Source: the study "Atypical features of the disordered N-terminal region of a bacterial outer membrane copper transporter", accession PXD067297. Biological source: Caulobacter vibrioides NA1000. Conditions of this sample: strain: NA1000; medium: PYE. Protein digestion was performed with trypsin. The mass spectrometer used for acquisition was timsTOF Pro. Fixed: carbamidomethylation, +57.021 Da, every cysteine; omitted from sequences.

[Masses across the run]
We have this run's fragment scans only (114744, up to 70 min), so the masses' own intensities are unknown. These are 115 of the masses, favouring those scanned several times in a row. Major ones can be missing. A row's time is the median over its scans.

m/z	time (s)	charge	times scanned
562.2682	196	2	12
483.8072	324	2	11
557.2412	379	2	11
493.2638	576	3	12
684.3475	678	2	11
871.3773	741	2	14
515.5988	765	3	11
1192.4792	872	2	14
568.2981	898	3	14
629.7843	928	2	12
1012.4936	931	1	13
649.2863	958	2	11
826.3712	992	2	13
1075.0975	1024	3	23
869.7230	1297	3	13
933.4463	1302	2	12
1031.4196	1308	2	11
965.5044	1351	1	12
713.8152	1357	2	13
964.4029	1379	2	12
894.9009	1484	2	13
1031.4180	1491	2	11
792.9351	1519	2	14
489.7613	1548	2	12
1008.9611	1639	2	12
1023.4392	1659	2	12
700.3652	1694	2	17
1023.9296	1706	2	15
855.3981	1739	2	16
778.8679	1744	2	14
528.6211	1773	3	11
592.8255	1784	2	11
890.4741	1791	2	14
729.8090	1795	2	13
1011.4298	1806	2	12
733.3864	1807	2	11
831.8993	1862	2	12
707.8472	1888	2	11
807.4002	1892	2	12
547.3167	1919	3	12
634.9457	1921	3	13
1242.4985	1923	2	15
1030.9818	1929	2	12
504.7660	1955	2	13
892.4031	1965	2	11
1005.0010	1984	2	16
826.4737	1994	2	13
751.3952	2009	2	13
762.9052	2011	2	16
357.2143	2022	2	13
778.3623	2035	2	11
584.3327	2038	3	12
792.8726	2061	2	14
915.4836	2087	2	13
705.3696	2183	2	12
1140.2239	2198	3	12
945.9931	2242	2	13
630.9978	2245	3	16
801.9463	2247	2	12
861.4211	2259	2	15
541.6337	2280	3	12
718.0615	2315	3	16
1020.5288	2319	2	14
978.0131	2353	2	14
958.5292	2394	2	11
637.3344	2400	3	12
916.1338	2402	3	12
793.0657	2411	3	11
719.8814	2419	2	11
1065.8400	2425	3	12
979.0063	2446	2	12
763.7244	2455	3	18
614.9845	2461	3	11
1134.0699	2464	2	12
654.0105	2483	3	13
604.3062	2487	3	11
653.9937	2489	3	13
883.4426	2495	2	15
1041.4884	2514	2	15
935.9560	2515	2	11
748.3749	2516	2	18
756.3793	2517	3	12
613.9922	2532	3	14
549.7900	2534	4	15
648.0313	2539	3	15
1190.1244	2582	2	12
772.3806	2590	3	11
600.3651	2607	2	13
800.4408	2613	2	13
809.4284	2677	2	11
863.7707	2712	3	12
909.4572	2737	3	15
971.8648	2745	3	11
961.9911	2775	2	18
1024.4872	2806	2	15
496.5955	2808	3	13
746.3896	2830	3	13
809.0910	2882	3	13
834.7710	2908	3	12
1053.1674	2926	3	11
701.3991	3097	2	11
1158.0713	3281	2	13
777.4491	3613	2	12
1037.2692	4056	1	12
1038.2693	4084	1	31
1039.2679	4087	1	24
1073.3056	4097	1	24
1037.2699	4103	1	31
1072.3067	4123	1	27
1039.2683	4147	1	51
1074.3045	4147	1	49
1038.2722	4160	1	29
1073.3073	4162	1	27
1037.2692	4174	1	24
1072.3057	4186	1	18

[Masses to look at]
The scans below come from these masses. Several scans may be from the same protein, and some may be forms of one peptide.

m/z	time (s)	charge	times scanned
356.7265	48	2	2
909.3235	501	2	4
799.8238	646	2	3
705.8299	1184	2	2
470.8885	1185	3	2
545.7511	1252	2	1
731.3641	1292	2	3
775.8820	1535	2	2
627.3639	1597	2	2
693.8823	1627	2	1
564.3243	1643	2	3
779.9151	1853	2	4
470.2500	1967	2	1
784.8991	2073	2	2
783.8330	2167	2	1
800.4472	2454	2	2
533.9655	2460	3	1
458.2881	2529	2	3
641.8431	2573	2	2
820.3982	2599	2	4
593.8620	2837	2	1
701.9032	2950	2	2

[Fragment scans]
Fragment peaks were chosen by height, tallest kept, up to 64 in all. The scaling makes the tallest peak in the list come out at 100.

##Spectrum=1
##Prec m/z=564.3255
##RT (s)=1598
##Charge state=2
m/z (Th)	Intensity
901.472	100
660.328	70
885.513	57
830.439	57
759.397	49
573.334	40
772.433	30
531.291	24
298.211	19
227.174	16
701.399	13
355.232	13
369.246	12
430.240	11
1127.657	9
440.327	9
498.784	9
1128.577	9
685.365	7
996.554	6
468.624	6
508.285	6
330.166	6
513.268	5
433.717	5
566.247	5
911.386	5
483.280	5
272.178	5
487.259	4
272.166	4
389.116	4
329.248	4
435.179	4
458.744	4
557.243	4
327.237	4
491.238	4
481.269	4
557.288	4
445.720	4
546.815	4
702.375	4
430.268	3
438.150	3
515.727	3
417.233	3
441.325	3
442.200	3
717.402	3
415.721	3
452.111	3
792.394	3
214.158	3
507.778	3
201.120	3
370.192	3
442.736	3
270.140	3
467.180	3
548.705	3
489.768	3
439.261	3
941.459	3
Proposed sequence: LLAAVETSAPR
Assignment confidence: confident, 99%
Other contenders: -
Explained peaks:
* 901.472 = y9+
* 660.328 = y6+
* 830.439 = y8+
* 759.397 = y7+
* 531.291 = y5+
* 298.211 = b3+
* 227.174 = b2+
* 369.246 = b4+
* 430.240 = y4+
* 996.554 = y10-H2O+
* 330.166 = internal-VET
* 415.721 = y8++
* 507.778 = y10++
Probably mixed in: LQLAQPTVTR/2 at m/z 563.83, with b3+ 355.232, y5+ 573.334, y7+ 772.433, y8+ 885.513

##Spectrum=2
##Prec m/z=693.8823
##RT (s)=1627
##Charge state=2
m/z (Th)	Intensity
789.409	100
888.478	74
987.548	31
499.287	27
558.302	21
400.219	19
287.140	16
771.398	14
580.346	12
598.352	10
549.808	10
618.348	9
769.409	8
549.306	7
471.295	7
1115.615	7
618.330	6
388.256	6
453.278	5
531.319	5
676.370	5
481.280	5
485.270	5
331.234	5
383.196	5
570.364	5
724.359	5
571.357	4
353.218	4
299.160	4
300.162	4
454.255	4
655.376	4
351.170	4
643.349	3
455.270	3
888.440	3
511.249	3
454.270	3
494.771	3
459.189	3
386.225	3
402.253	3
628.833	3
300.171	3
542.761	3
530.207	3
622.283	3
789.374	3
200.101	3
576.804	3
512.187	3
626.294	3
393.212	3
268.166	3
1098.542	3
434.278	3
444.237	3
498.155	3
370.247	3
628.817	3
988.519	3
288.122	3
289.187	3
Proposed sequence: LSAQVVGNSEALAK
Assignment confidence: confident, 99%
Other contenders: -
Explained peaks:
* 789.409 = y8+
* 888.478 = y9+
* 987.548 = y10+
* 499.287 = b5+
* 558.302 = y11++
* 400.219 = b4+
* 771.398 = y8-H2O+
* 580.346 = b6-H2O+
* 598.352 = b6+
* 549.808 = y11-H2O++ 13C
* 618.348 = y6+
* 769.409 = b8+
* 549.306 = y11-H2O++
* 471.295 = a5+
* 1115.615 = y11+
* 531.319 = y5+
* 481.280 = b5-H2O+
* 485.270 = y10-H2O++
* 331.234 = y3+
* 383.196 = b4-NH3+
* 570.364 = a6+
* 655.376 = b7+
* 628.833 = y13-NH3++
* 200.101 = internal-AQ

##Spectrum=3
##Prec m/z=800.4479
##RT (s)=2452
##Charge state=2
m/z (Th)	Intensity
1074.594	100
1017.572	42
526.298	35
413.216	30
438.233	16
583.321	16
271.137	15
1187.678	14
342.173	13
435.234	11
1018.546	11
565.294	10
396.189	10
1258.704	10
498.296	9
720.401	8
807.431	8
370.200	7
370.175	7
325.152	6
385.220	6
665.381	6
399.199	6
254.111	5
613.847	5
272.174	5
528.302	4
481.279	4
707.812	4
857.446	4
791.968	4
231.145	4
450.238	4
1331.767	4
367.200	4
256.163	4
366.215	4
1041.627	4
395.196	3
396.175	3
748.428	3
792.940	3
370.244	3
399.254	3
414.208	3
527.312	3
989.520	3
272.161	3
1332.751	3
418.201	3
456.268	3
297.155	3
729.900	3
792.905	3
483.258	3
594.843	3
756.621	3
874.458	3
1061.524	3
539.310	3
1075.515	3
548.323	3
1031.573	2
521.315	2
Proposed sequence: AAQAAIGPISTALYPR
Assignment confidence: confident, 99%
Other contenders: -
Explained peaks:
* 1074.594 = y10+
* 1017.572 = y9+
* 526.298 = b6+
* 413.216 = b5+
* 583.321 = b7+
* 271.137 = b3+
* 1187.678 = y11+
* 342.173 = b4+
* 435.234 = y3+
* 396.189 = b5-NH3+
* 1258.704 = y12+
* 720.401 = y6+
* 807.431 = y7+
* 325.152 = b4-NH3+
* 385.220 = a5+
* 665.381 = y13++
* 254.111 = b3-NH3+
* 272.174 = y2+
* 418.201 = y3-NH3+
* 548.323 = y4+

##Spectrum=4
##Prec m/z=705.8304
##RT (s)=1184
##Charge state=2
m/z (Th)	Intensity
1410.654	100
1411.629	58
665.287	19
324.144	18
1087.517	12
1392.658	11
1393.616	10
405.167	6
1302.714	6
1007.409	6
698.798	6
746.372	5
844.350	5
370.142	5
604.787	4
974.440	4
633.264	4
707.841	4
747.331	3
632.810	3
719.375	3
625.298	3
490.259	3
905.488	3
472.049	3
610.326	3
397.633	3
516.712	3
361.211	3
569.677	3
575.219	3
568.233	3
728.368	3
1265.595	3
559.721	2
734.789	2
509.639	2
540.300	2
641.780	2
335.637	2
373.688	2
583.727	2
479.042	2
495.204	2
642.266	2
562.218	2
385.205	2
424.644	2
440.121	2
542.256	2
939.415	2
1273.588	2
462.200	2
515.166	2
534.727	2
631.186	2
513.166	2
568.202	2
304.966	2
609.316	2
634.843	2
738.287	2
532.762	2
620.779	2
Proposed sequence: HWIATHPYGGSGQ
Assignment confidence: confident, 99%
Other contenders: -
Explained peaks:
* 1410.654 = parent+
* 665.287 = y7+
* 324.144 = b2+
* 1087.517 = y11+
* 405.167 = y5+
* 746.372 = b6+
* 974.440 = y10+
* 490.259 = b4-H2O+
* 568.233 = y6+
* 728.368 = b6-H2O+
* 373.688 = b6++
* 1273.588 = y12+
* 462.200 = internal-PYGGS
* 609.316 = b5+

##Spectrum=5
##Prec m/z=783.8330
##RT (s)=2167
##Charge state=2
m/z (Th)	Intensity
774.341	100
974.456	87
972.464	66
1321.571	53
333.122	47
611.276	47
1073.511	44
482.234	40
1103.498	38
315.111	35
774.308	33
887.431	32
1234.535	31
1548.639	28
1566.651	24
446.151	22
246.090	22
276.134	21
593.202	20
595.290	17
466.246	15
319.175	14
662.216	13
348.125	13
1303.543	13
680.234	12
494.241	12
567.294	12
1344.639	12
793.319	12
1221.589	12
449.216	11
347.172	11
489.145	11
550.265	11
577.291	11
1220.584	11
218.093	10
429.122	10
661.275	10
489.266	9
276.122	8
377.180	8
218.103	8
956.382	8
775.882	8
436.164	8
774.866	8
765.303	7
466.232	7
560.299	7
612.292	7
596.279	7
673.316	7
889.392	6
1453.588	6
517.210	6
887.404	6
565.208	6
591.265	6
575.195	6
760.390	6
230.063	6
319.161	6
Proposed sequence: NMSMESLYEYGSR
Assignment confidence: confident, 99%
Other contenders: -
Explained peaks:
* 774.341 = y6+
* 974.456 = y8+
* 1321.571 = y11+
* 333.122 = b3+
* 611.276 = y5+
* 482.234 = y4+
* 1103.498 = y9+
* 315.111 = b3-H2O+
* 887.431 = y7+
* 1234.535 = y10+
* 1566.651 = parent+
* 446.151 = b4-H2O+
* 246.090 = b2+
* 593.202 = b5+
* 319.175 = y3+
* 680.234 = b6+
* 793.319 = b7+
* 218.093 = a2+
* 956.382 = b8+
* 565.208 = a5+
* 575.195 = b5-H2O+
Probably mixed in: GFAAFTPDEAAAAAEK/2 at m/z 783.87, with b3+ 276.134, b4+ 347.172, y5+ 489.266, b5+ 494.241, y6+ 560.299, b6+ 595.290, y10+ 972.464, y11+ 1073.511, y12+ 1220.584

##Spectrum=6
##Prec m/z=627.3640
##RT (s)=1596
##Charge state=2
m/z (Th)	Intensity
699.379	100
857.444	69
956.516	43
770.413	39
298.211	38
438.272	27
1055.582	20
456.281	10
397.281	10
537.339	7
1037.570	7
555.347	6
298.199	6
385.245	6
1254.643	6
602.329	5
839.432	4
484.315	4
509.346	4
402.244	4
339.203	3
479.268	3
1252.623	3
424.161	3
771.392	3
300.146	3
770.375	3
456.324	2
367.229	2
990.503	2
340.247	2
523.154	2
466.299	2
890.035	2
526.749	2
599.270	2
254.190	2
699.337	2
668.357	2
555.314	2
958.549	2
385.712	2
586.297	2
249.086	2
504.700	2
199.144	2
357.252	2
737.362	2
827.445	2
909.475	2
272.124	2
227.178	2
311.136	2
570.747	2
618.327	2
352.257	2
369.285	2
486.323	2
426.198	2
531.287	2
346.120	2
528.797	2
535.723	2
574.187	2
Proposed sequence: VVVVSAPAEVQR
Assignment confidence: confident, 99%
Other contenders: -
Explained peaks:
* 699.379 = y6+
* 857.444 = y8+
* 956.516 = y9+
* 770.413 = y7+
* 298.211 = b3+
* 1055.582 = y10+
* 397.281 = b4+
* 537.339 = b6-H2O+
* 1037.570 = y10-H2O+
* 555.347 = b6+
* 385.245 = internal-VVVS
* 602.329 = y5+
* 839.432 = y8-H2O+
* 484.315 = b5+
* 402.244 = y3+
* 466.299 = b5-H2O+
* 385.712 = y7++
* 199.144 = b2+
* 369.285 = a4+
* 531.287 = y4+

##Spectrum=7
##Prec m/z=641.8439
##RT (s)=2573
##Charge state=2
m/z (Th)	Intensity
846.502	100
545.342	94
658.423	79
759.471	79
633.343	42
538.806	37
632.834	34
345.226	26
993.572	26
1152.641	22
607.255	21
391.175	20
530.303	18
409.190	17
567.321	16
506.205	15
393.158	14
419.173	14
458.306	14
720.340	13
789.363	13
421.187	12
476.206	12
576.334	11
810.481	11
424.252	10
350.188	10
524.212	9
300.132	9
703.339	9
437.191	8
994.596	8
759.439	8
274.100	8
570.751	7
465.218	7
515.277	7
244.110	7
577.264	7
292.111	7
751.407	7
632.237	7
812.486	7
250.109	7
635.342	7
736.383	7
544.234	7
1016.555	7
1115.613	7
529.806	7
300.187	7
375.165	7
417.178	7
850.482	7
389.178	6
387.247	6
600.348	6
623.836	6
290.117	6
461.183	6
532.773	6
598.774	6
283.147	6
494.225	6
Proposed sequence: MGTFSTISIIGR
Assignment confidence: confident, 99%
Other contenders: -
Explained peaks:
* 846.502 = y8+
* 545.342 = y5+
* 658.423 = y6+
* 759.471 = y7+
* 633.343 = parent-NH3++
* 538.806 = y10-H2O++
* 632.834 = parent-H2O++
* 345.226 = y3+
* 993.572 = y9+
* 607.255 = b6-H2O+
* 409.190 = a4+
* 567.321 = y11-H2O++
* 506.205 = b5-H2O+
* 419.173 = b4-H2O+
* 458.306 = y4+
* 720.340 = b7-H2O+
* 576.334 = y11++
* 524.212 = b5+
* 437.191 = b4+
* 290.117 = b3+

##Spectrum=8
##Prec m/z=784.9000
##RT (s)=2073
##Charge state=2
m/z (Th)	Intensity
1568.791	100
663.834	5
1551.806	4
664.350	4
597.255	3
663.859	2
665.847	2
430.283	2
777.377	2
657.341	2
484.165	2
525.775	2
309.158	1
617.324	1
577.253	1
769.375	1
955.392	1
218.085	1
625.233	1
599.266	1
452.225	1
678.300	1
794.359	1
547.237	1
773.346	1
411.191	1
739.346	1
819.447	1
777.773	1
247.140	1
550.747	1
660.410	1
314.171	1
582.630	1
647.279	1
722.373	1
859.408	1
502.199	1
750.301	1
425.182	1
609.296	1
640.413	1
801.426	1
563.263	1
Proposed sequence: PPTDADTAADLALAAR
Assignment confidence: probable, 90%
Other contenders: -
Explained peaks:
* 1568.791 = parent+
* 597.255 = b6+
* 430.283 = y4+
* 955.392 = b10+
* 411.191 = b4+

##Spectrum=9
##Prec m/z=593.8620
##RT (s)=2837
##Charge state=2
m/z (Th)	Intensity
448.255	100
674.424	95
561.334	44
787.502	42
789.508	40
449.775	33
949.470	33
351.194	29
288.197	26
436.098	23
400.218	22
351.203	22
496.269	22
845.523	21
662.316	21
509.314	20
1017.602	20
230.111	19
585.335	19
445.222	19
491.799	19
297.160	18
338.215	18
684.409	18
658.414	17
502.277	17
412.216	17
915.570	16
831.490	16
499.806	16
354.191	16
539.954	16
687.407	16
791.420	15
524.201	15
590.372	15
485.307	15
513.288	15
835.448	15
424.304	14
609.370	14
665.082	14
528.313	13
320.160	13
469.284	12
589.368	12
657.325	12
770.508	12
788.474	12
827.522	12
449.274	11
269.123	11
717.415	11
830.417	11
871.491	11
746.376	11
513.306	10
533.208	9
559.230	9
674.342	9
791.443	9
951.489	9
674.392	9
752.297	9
Proposed sequence: LGTQILLPFGK
Assignment confidence: confident, 99%
Other contenders: -
Explained peaks:
* 448.255 = y4+
* 674.424 = y6+
* 561.334 = y5+
* 787.502 = y7+
* 449.775 = y8-NH3++
* 400.218 = b4+
* 351.203 = y3+
* 496.269 = b5-NH3+
* 915.570 = y8+
* 499.806 = y9-H2O++
* 485.307 = a5+
* 609.370 = b6-NH3+
* 528.313 = y10-H2O++
* 513.306 = b5+

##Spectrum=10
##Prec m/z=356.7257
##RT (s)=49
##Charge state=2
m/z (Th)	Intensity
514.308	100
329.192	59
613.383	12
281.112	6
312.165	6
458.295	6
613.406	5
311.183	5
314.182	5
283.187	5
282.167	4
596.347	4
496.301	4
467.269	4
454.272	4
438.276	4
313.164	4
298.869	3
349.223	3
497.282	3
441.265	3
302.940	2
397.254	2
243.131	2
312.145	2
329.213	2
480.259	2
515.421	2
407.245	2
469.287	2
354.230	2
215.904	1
Proposed sequence: VVGKPGR
Assignment confidence: confident, 99%
Other contenders: -
Explained peaks:
* 514.308 = y5+
* 329.192 = y3+
* 613.383 = y6+
* 312.165 = y3-NH3+
* 311.183 = y3-H2O+
* 596.347 = y6-NH3+
* 497.282 = y5-NH3+

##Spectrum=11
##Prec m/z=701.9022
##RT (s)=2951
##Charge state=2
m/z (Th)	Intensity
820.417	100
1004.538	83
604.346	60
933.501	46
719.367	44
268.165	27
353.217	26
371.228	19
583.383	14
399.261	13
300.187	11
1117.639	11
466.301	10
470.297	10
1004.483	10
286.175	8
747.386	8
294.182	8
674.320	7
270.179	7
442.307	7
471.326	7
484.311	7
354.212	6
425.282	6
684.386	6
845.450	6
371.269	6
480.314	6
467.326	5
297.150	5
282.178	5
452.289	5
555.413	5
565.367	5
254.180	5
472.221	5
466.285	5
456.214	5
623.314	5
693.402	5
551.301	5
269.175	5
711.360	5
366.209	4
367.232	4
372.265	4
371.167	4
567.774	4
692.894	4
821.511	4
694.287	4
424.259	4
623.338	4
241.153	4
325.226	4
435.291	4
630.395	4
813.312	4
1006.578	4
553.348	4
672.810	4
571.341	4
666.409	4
Proposed sequence: VSVLALTDPAAAFK
Assignment confidence: confident, 99%
Other contenders: -
Explained peaks:
* 820.417 = y8+
* 1004.538 = y10+
* 604.346 = y6+
* 933.501 = y9+
* 719.367 = y7+
* 268.165 = b3-H2O+
* 371.228 = internal-SVLA
* 583.383 = b6+
* 399.261 = b4+
* 1117.639 = y11+
* 470.297 = b5+
* 286.175 = b3+
* 294.182 = y2+
* 452.289 = b5-H2O+
* 565.367 = b6-H2O+
* 692.894 = parent-H2O++
* 666.409 = b7-H2O+

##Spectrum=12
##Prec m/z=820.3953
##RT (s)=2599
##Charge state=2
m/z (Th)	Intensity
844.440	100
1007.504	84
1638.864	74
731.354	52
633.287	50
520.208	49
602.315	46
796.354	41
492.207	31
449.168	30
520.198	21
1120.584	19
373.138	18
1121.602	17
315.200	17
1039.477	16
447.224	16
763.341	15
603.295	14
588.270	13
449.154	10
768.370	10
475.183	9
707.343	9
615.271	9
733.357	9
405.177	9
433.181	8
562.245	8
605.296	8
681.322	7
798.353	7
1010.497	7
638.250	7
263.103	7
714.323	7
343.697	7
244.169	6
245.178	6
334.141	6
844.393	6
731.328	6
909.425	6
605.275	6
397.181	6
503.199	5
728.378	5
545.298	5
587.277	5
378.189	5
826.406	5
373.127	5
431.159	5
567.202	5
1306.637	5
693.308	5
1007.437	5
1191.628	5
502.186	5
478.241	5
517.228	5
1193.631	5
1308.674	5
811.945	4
Proposed sequence: DAFDALYLEGETAPK
Assignment confidence: confident, 99%
Other contenders: -
Explained peaks:
* 844.440 = y8+
* 1007.504 = y9+
* 731.354 = y7+
* 633.287 = b6+
* 520.208 = b5+
* 602.315 = y6+
* 796.354 = b7+
* 492.207 = a5+
* 449.168 = b4+
* 1120.584 = y10+
* 315.200 = y3+
* 447.224 = internal-FDAL
* 615.271 = b6-H2O+
* 405.177 = internal-AFDA
* 605.296 = a6+
* 263.103 = internal-FD
* 714.323 = y7-NH3+
* 244.169 = y2+
* 334.141 = b3+
* 909.425 = b8+
* 545.298 = y5+
* 431.159 = b4-H2O+
* 1306.637 = y12+
* 1191.628 = y11+
* 502.186 = b5-H2O+

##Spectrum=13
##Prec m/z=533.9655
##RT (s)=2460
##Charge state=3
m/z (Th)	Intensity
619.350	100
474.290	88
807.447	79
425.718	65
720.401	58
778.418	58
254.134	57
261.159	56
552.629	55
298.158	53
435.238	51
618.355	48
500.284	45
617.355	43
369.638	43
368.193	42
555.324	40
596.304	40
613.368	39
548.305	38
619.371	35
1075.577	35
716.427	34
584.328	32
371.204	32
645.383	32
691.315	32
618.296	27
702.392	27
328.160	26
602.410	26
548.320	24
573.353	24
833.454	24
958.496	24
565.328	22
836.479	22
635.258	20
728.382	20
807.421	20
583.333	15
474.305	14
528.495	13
The same neutral mass as scan 3, in a different charge state and at about the same time. Shared peaks include scan 3's y3+, y4+, y6+ and y7+.
Proposed sequence: AAQAAIGPISTALYPR
Assignment confidence: probable, 90%
Other contenders: -
Explained peaks:
* 619.350 = y5+
* 807.447 = y7+
* 720.401 = y6+
* 435.238 = y3+
* 500.284 = y9-H2O++
* 702.392 = y6-H2O+
* 548.320 = y4+

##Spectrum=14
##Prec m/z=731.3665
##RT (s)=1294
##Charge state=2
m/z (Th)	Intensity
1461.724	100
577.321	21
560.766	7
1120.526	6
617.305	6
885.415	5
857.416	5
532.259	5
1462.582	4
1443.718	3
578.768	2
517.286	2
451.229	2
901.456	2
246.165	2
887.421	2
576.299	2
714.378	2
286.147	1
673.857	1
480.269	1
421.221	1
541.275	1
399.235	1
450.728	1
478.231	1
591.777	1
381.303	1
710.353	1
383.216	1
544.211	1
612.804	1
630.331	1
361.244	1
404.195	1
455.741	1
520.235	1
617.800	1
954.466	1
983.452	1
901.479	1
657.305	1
Proposed sequence: DLIGYGEHPPHAR
Assignment confidence: confident, 99%
Other contenders: -
Explained peaks:
* 1461.724 = parent+
* 577.321 = y5+
* 560.766 = y10++
* 1120.526 = y10+
* 617.305 = y11++
* 885.415 = b8+
* 857.416 = a8+
* 532.259 = y9++
* 714.378 = y6+
* 673.857 = y12++
* 480.269 = y4+
* 450.728 = y8++
* 383.216 = y3+

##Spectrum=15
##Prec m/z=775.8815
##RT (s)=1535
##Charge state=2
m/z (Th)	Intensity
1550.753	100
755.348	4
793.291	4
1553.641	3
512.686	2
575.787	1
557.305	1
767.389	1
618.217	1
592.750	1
Proposed sequence: LTGERPMGWYQGR
Assignment confidence: possible, 60%
Other contenders: -
Explained peaks:
* 1550.753 = parent+
* 575.787 = y9++
* 557.305 = b5+
* 767.389 = b7-H2O+

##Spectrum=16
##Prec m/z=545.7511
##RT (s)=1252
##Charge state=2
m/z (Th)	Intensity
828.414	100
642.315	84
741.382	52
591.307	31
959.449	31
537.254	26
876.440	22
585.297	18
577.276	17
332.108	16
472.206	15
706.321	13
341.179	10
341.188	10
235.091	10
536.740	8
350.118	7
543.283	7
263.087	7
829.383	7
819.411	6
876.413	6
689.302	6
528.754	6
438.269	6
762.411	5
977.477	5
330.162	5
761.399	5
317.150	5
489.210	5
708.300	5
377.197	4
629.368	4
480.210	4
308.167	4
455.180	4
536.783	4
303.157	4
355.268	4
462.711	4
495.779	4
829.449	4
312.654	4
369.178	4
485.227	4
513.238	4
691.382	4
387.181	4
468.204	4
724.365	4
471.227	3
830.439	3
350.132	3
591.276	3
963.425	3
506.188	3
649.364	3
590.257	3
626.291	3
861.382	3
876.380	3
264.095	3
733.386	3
Proposed sequence: MMSVGLHCR
Assignment confidence: confident, 99%
Other contenders: -
Explained peaks:
* 828.414 = y7+
* 642.315 = y5+
* 741.382 = y6+
* 959.449 = y8+
* 585.297 = y4+
* 332.108 = b3-H2O+
* 472.206 = y3+
* 235.091 = a2+
* 536.740 = parent-H2O++
* 350.118 = b3+
* 263.087 = b2+
* 455.180 = y3-NH3+
* 468.204 = internal-GLHC
* 724.365 = y6-NH3+
* 471.227 = y8-H2O++

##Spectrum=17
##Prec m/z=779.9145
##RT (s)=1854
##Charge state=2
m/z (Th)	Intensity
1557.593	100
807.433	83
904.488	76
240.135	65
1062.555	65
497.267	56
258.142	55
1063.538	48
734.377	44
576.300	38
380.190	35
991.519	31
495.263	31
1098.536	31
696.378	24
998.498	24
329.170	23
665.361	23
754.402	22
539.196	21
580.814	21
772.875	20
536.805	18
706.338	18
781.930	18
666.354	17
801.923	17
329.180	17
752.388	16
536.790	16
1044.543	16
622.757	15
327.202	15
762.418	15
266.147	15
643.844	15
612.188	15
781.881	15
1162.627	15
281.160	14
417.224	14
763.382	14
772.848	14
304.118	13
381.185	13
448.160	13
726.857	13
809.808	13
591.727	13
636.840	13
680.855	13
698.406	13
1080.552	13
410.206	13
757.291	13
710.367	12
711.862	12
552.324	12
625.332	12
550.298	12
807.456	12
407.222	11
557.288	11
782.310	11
Proposed sequence: none found

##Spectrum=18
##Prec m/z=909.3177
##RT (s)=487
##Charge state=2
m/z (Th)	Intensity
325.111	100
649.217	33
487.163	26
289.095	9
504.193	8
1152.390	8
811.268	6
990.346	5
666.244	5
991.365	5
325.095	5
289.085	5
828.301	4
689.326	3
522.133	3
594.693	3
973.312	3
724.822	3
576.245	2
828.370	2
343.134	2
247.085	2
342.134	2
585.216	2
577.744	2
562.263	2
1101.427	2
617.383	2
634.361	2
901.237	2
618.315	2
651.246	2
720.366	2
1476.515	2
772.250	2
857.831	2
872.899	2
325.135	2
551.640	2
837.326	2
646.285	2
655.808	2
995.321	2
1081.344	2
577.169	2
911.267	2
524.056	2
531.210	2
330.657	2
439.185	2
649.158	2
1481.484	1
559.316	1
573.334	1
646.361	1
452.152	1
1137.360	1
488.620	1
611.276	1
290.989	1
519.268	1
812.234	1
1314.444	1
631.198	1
Proposed sequence: not identified

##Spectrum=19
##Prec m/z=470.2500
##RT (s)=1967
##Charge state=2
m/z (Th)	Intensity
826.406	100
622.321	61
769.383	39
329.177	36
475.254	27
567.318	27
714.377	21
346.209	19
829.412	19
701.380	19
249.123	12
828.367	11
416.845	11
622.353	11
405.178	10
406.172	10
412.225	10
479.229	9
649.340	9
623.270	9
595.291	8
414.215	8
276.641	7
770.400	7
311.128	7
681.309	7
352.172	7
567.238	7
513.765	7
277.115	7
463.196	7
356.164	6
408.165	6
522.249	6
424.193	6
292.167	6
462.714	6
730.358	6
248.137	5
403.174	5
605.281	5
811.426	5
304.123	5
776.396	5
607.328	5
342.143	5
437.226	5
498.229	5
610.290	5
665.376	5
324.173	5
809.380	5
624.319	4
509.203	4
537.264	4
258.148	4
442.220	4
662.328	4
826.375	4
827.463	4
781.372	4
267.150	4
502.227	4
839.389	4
Proposed sequence: IGFFEQAK
Assignment confidence: confident, 99%
Other contenders: -
Explained peaks:
* 826.406 = y7+
* 622.321 = y5+
* 769.383 = y6+
* 329.177 = y3-NH3+
* 475.254 = y4+
* 346.209 = y3+
* 405.178 = internal-FEQ
* 605.281 = y5-NH3+
* 809.380 = y7-NH3+

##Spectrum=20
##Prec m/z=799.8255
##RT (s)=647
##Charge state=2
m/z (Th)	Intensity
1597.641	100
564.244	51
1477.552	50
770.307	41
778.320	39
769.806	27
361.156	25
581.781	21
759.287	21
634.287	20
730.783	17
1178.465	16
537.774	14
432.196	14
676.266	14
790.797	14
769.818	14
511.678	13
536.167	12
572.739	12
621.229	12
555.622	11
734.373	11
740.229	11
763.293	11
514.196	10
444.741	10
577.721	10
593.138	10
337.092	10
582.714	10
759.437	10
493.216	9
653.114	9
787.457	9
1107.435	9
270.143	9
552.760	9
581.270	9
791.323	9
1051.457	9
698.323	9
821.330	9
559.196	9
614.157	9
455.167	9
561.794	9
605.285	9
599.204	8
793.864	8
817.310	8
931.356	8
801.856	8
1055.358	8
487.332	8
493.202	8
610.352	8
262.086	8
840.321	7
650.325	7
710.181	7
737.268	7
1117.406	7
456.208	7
Proposed sequence: NM(+15.99)SM(+15.99)ESLYEYGSR
Assignment confidence: possible, 60%
Other contenders: -
Explained peaks:
* 791.323 = parent-NH3++
* 262.086 = b2+
* 1117.406 = b9+

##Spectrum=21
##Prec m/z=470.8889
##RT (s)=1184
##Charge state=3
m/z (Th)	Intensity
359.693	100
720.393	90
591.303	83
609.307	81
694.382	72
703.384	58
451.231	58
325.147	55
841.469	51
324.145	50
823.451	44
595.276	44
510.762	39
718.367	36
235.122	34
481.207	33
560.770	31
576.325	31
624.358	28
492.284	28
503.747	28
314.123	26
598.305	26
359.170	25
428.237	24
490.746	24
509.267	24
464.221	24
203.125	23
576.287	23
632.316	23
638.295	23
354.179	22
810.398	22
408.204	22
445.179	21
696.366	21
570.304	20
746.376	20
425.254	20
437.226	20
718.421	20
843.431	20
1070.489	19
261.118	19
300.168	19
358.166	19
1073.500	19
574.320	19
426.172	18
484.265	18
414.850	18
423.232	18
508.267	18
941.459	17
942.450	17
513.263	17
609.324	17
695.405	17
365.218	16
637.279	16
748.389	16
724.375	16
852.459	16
The same neutral mass as scan 4, at another charge and at about the same time. The peaks in common include that scan's b2+, b5+ and b6+.
Proposed sequence: HWIATHPYGGSGQ
Assignment confidence: confident, 99%
Other contenders: -
Explained peaks:
* 591.303 = b5-H2O+
* 609.307 = b5+
* 324.145 = b2+
* 595.276 = b11-H2O++
* 560.770 = b10++
* 503.747 = b8++
* 746.376 = b6+
* 437.226 = b3+
* 843.431 = b7+
* 1070.489 = y11-NH3+
* 423.232 = internal-IATH
* 508.267 = b4+

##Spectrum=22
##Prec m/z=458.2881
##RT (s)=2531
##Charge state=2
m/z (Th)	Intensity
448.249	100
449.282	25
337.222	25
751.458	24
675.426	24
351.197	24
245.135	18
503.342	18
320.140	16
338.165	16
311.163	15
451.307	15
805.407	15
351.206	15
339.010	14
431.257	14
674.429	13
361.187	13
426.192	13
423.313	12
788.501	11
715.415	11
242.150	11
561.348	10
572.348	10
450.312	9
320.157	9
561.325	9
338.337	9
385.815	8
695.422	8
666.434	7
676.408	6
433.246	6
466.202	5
Against scan 9, the neutral mass is about 271.15 Da lighter. Shared peaks include scan 9's y3+, y4+, y5+ and y6+.
Proposed sequence: QILLPFGK
Assignment confidence: probable, 95%
Other contenders: -
Explained peaks:
* 448.249 = y4+
* 449.282 = parent-H2O++
* 337.222 = b3-H2O+
* 751.458 = b7-H2O+
* 351.206 = y3+
* 674.429 = y6+
* 242.150 = b2+
* 561.348 = y5+
* 450.312 = b4-H2O+
* 695.422 = b6-NH3+

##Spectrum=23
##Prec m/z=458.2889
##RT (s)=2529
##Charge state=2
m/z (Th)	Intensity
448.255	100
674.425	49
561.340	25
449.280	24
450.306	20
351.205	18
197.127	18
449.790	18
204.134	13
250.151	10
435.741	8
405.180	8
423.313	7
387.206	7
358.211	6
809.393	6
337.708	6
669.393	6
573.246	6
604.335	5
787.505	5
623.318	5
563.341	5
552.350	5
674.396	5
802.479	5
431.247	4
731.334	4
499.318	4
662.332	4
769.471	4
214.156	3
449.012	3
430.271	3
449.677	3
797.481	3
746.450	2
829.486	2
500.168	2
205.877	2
The same precursor as scan 22 and at about the same time. Shared peaks include scan 22's y3+, y4+, y5+ and y6+.
Proposed sequence: QILLPFGK
Assignment confidence: confident, 99%
Other contenders: -
Explained peaks:
* 448.255 = y4+
* 674.425 = y6+
* 561.340 = y5+
* 449.280 = parent-H2O++
* 450.306 = b4-H2O+
* 351.205 = y3+
* 204.134 = y2+
* 358.211 = internal-LPF
* 787.505 = y7+
* 769.471 = b7+
* 214.156 = a2+

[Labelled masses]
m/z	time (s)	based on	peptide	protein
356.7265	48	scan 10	VVGKPGR	Chitooligosaccharide deacetylase (A0A0H3CB99)
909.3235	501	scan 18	not assigned	-
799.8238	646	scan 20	NM(+15.99)SM(+15.99)ESLYEYGSR (uncertain)	Chitooligosaccharide deacetylase (A0A0H3CB99), if the peptide is right
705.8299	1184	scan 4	HWIATHPYGGSGQ	Chitooligosaccharide deacetylase (A0A0H3CB99)
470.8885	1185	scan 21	HWIATHPYGGSGQ	Chitooligosaccharide deacetylase (A0A0H3CB99)
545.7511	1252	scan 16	MMSVGLHCR	Chitooligosaccharide deacetylase (A0A0H3CB99)
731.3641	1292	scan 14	DLIGYGEHPPHAR	Chitooligosaccharide deacetylase (A0A0H3CB99)
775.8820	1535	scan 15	LTGERPMGWYQGR (uncertain)	Chitooligosaccharide deacetylase (A0A0H3CB99), if the peptide is right
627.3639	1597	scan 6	VVVVSAPAEVQR	coaE
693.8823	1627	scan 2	LSAQVVGNSEALAK	coaE
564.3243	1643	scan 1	LLAAVETSAPR	Cupin domain transcriptional regulator (A0A0H3C8W9)
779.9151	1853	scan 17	not assigned	-
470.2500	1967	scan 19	IGFFEQAK	coaE
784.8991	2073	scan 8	PPTDADTAADLALAAR	Cupin domain transcriptional regulator (A0A0H3C8W9)
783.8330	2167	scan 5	NMSMESLYEYGSR	Chitooligosaccharide deacetylase (A0A0H3CB99)
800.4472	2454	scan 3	AAQAAIGPISTALYPR	Oligosaccharide translocase/flippase (A0A0H3C5Y2)
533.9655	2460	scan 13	AAQAAIGPISTALYPR	Oligosaccharide translocase/flippase (A0A0H3C5Y2)
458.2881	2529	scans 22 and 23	QILLPFGK	Oligosaccharide translocase/flippase (A0A0H3C5Y2)
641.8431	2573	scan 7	MGTFSTISIIGR	Oligosaccharide translocase/flippase (A0A0H3C5Y2)
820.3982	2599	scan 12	DAFDALYLEGETAPK	Chitooligosaccharide deacetylase (A0A0H3CB99)
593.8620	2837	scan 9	LGTQILLPFGK	Oligosaccharide translocase/flippase (A0A0H3C5Y2)
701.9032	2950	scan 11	VSVLALTDPAAAFK	Oligosaccharide translocase/flippase (A0A0H3C5Y2)

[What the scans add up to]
- Scans 1 and 8: 2 peptides of Cupin domain transcriptional regulator (CCNA_02073, A0A0H3C8W9). These scans cover residues 2-17 and 72-82 of its 199 residues.
- Scans 2, 6 and 19: 3 peptides of Dephospho-CoA kinase (coaE, P58100). These scans cover residues 67-80, 94-101 and 127-138 of its 199 residues.
- Scans 3, 7, 9, 11, 13, 22 and 23: 5 peptides of Oligosaccharide translocase/flippase (CCNA_00467, A0A0H3C5Y2). These scans cover residues 140-151, 255-284 and 343-353 of its 423 residues.
- Scans 4, 5, 10, 12, 14, 16 and 21: 6 peptides of Chitooligosaccharide deacetylase (CCNA_02688, A0A0H3CB99). These scans cover residues 6-18, 66-78, 234-264 and 292-304 of its 304 residues. Scans 15 and 20 may belong here too.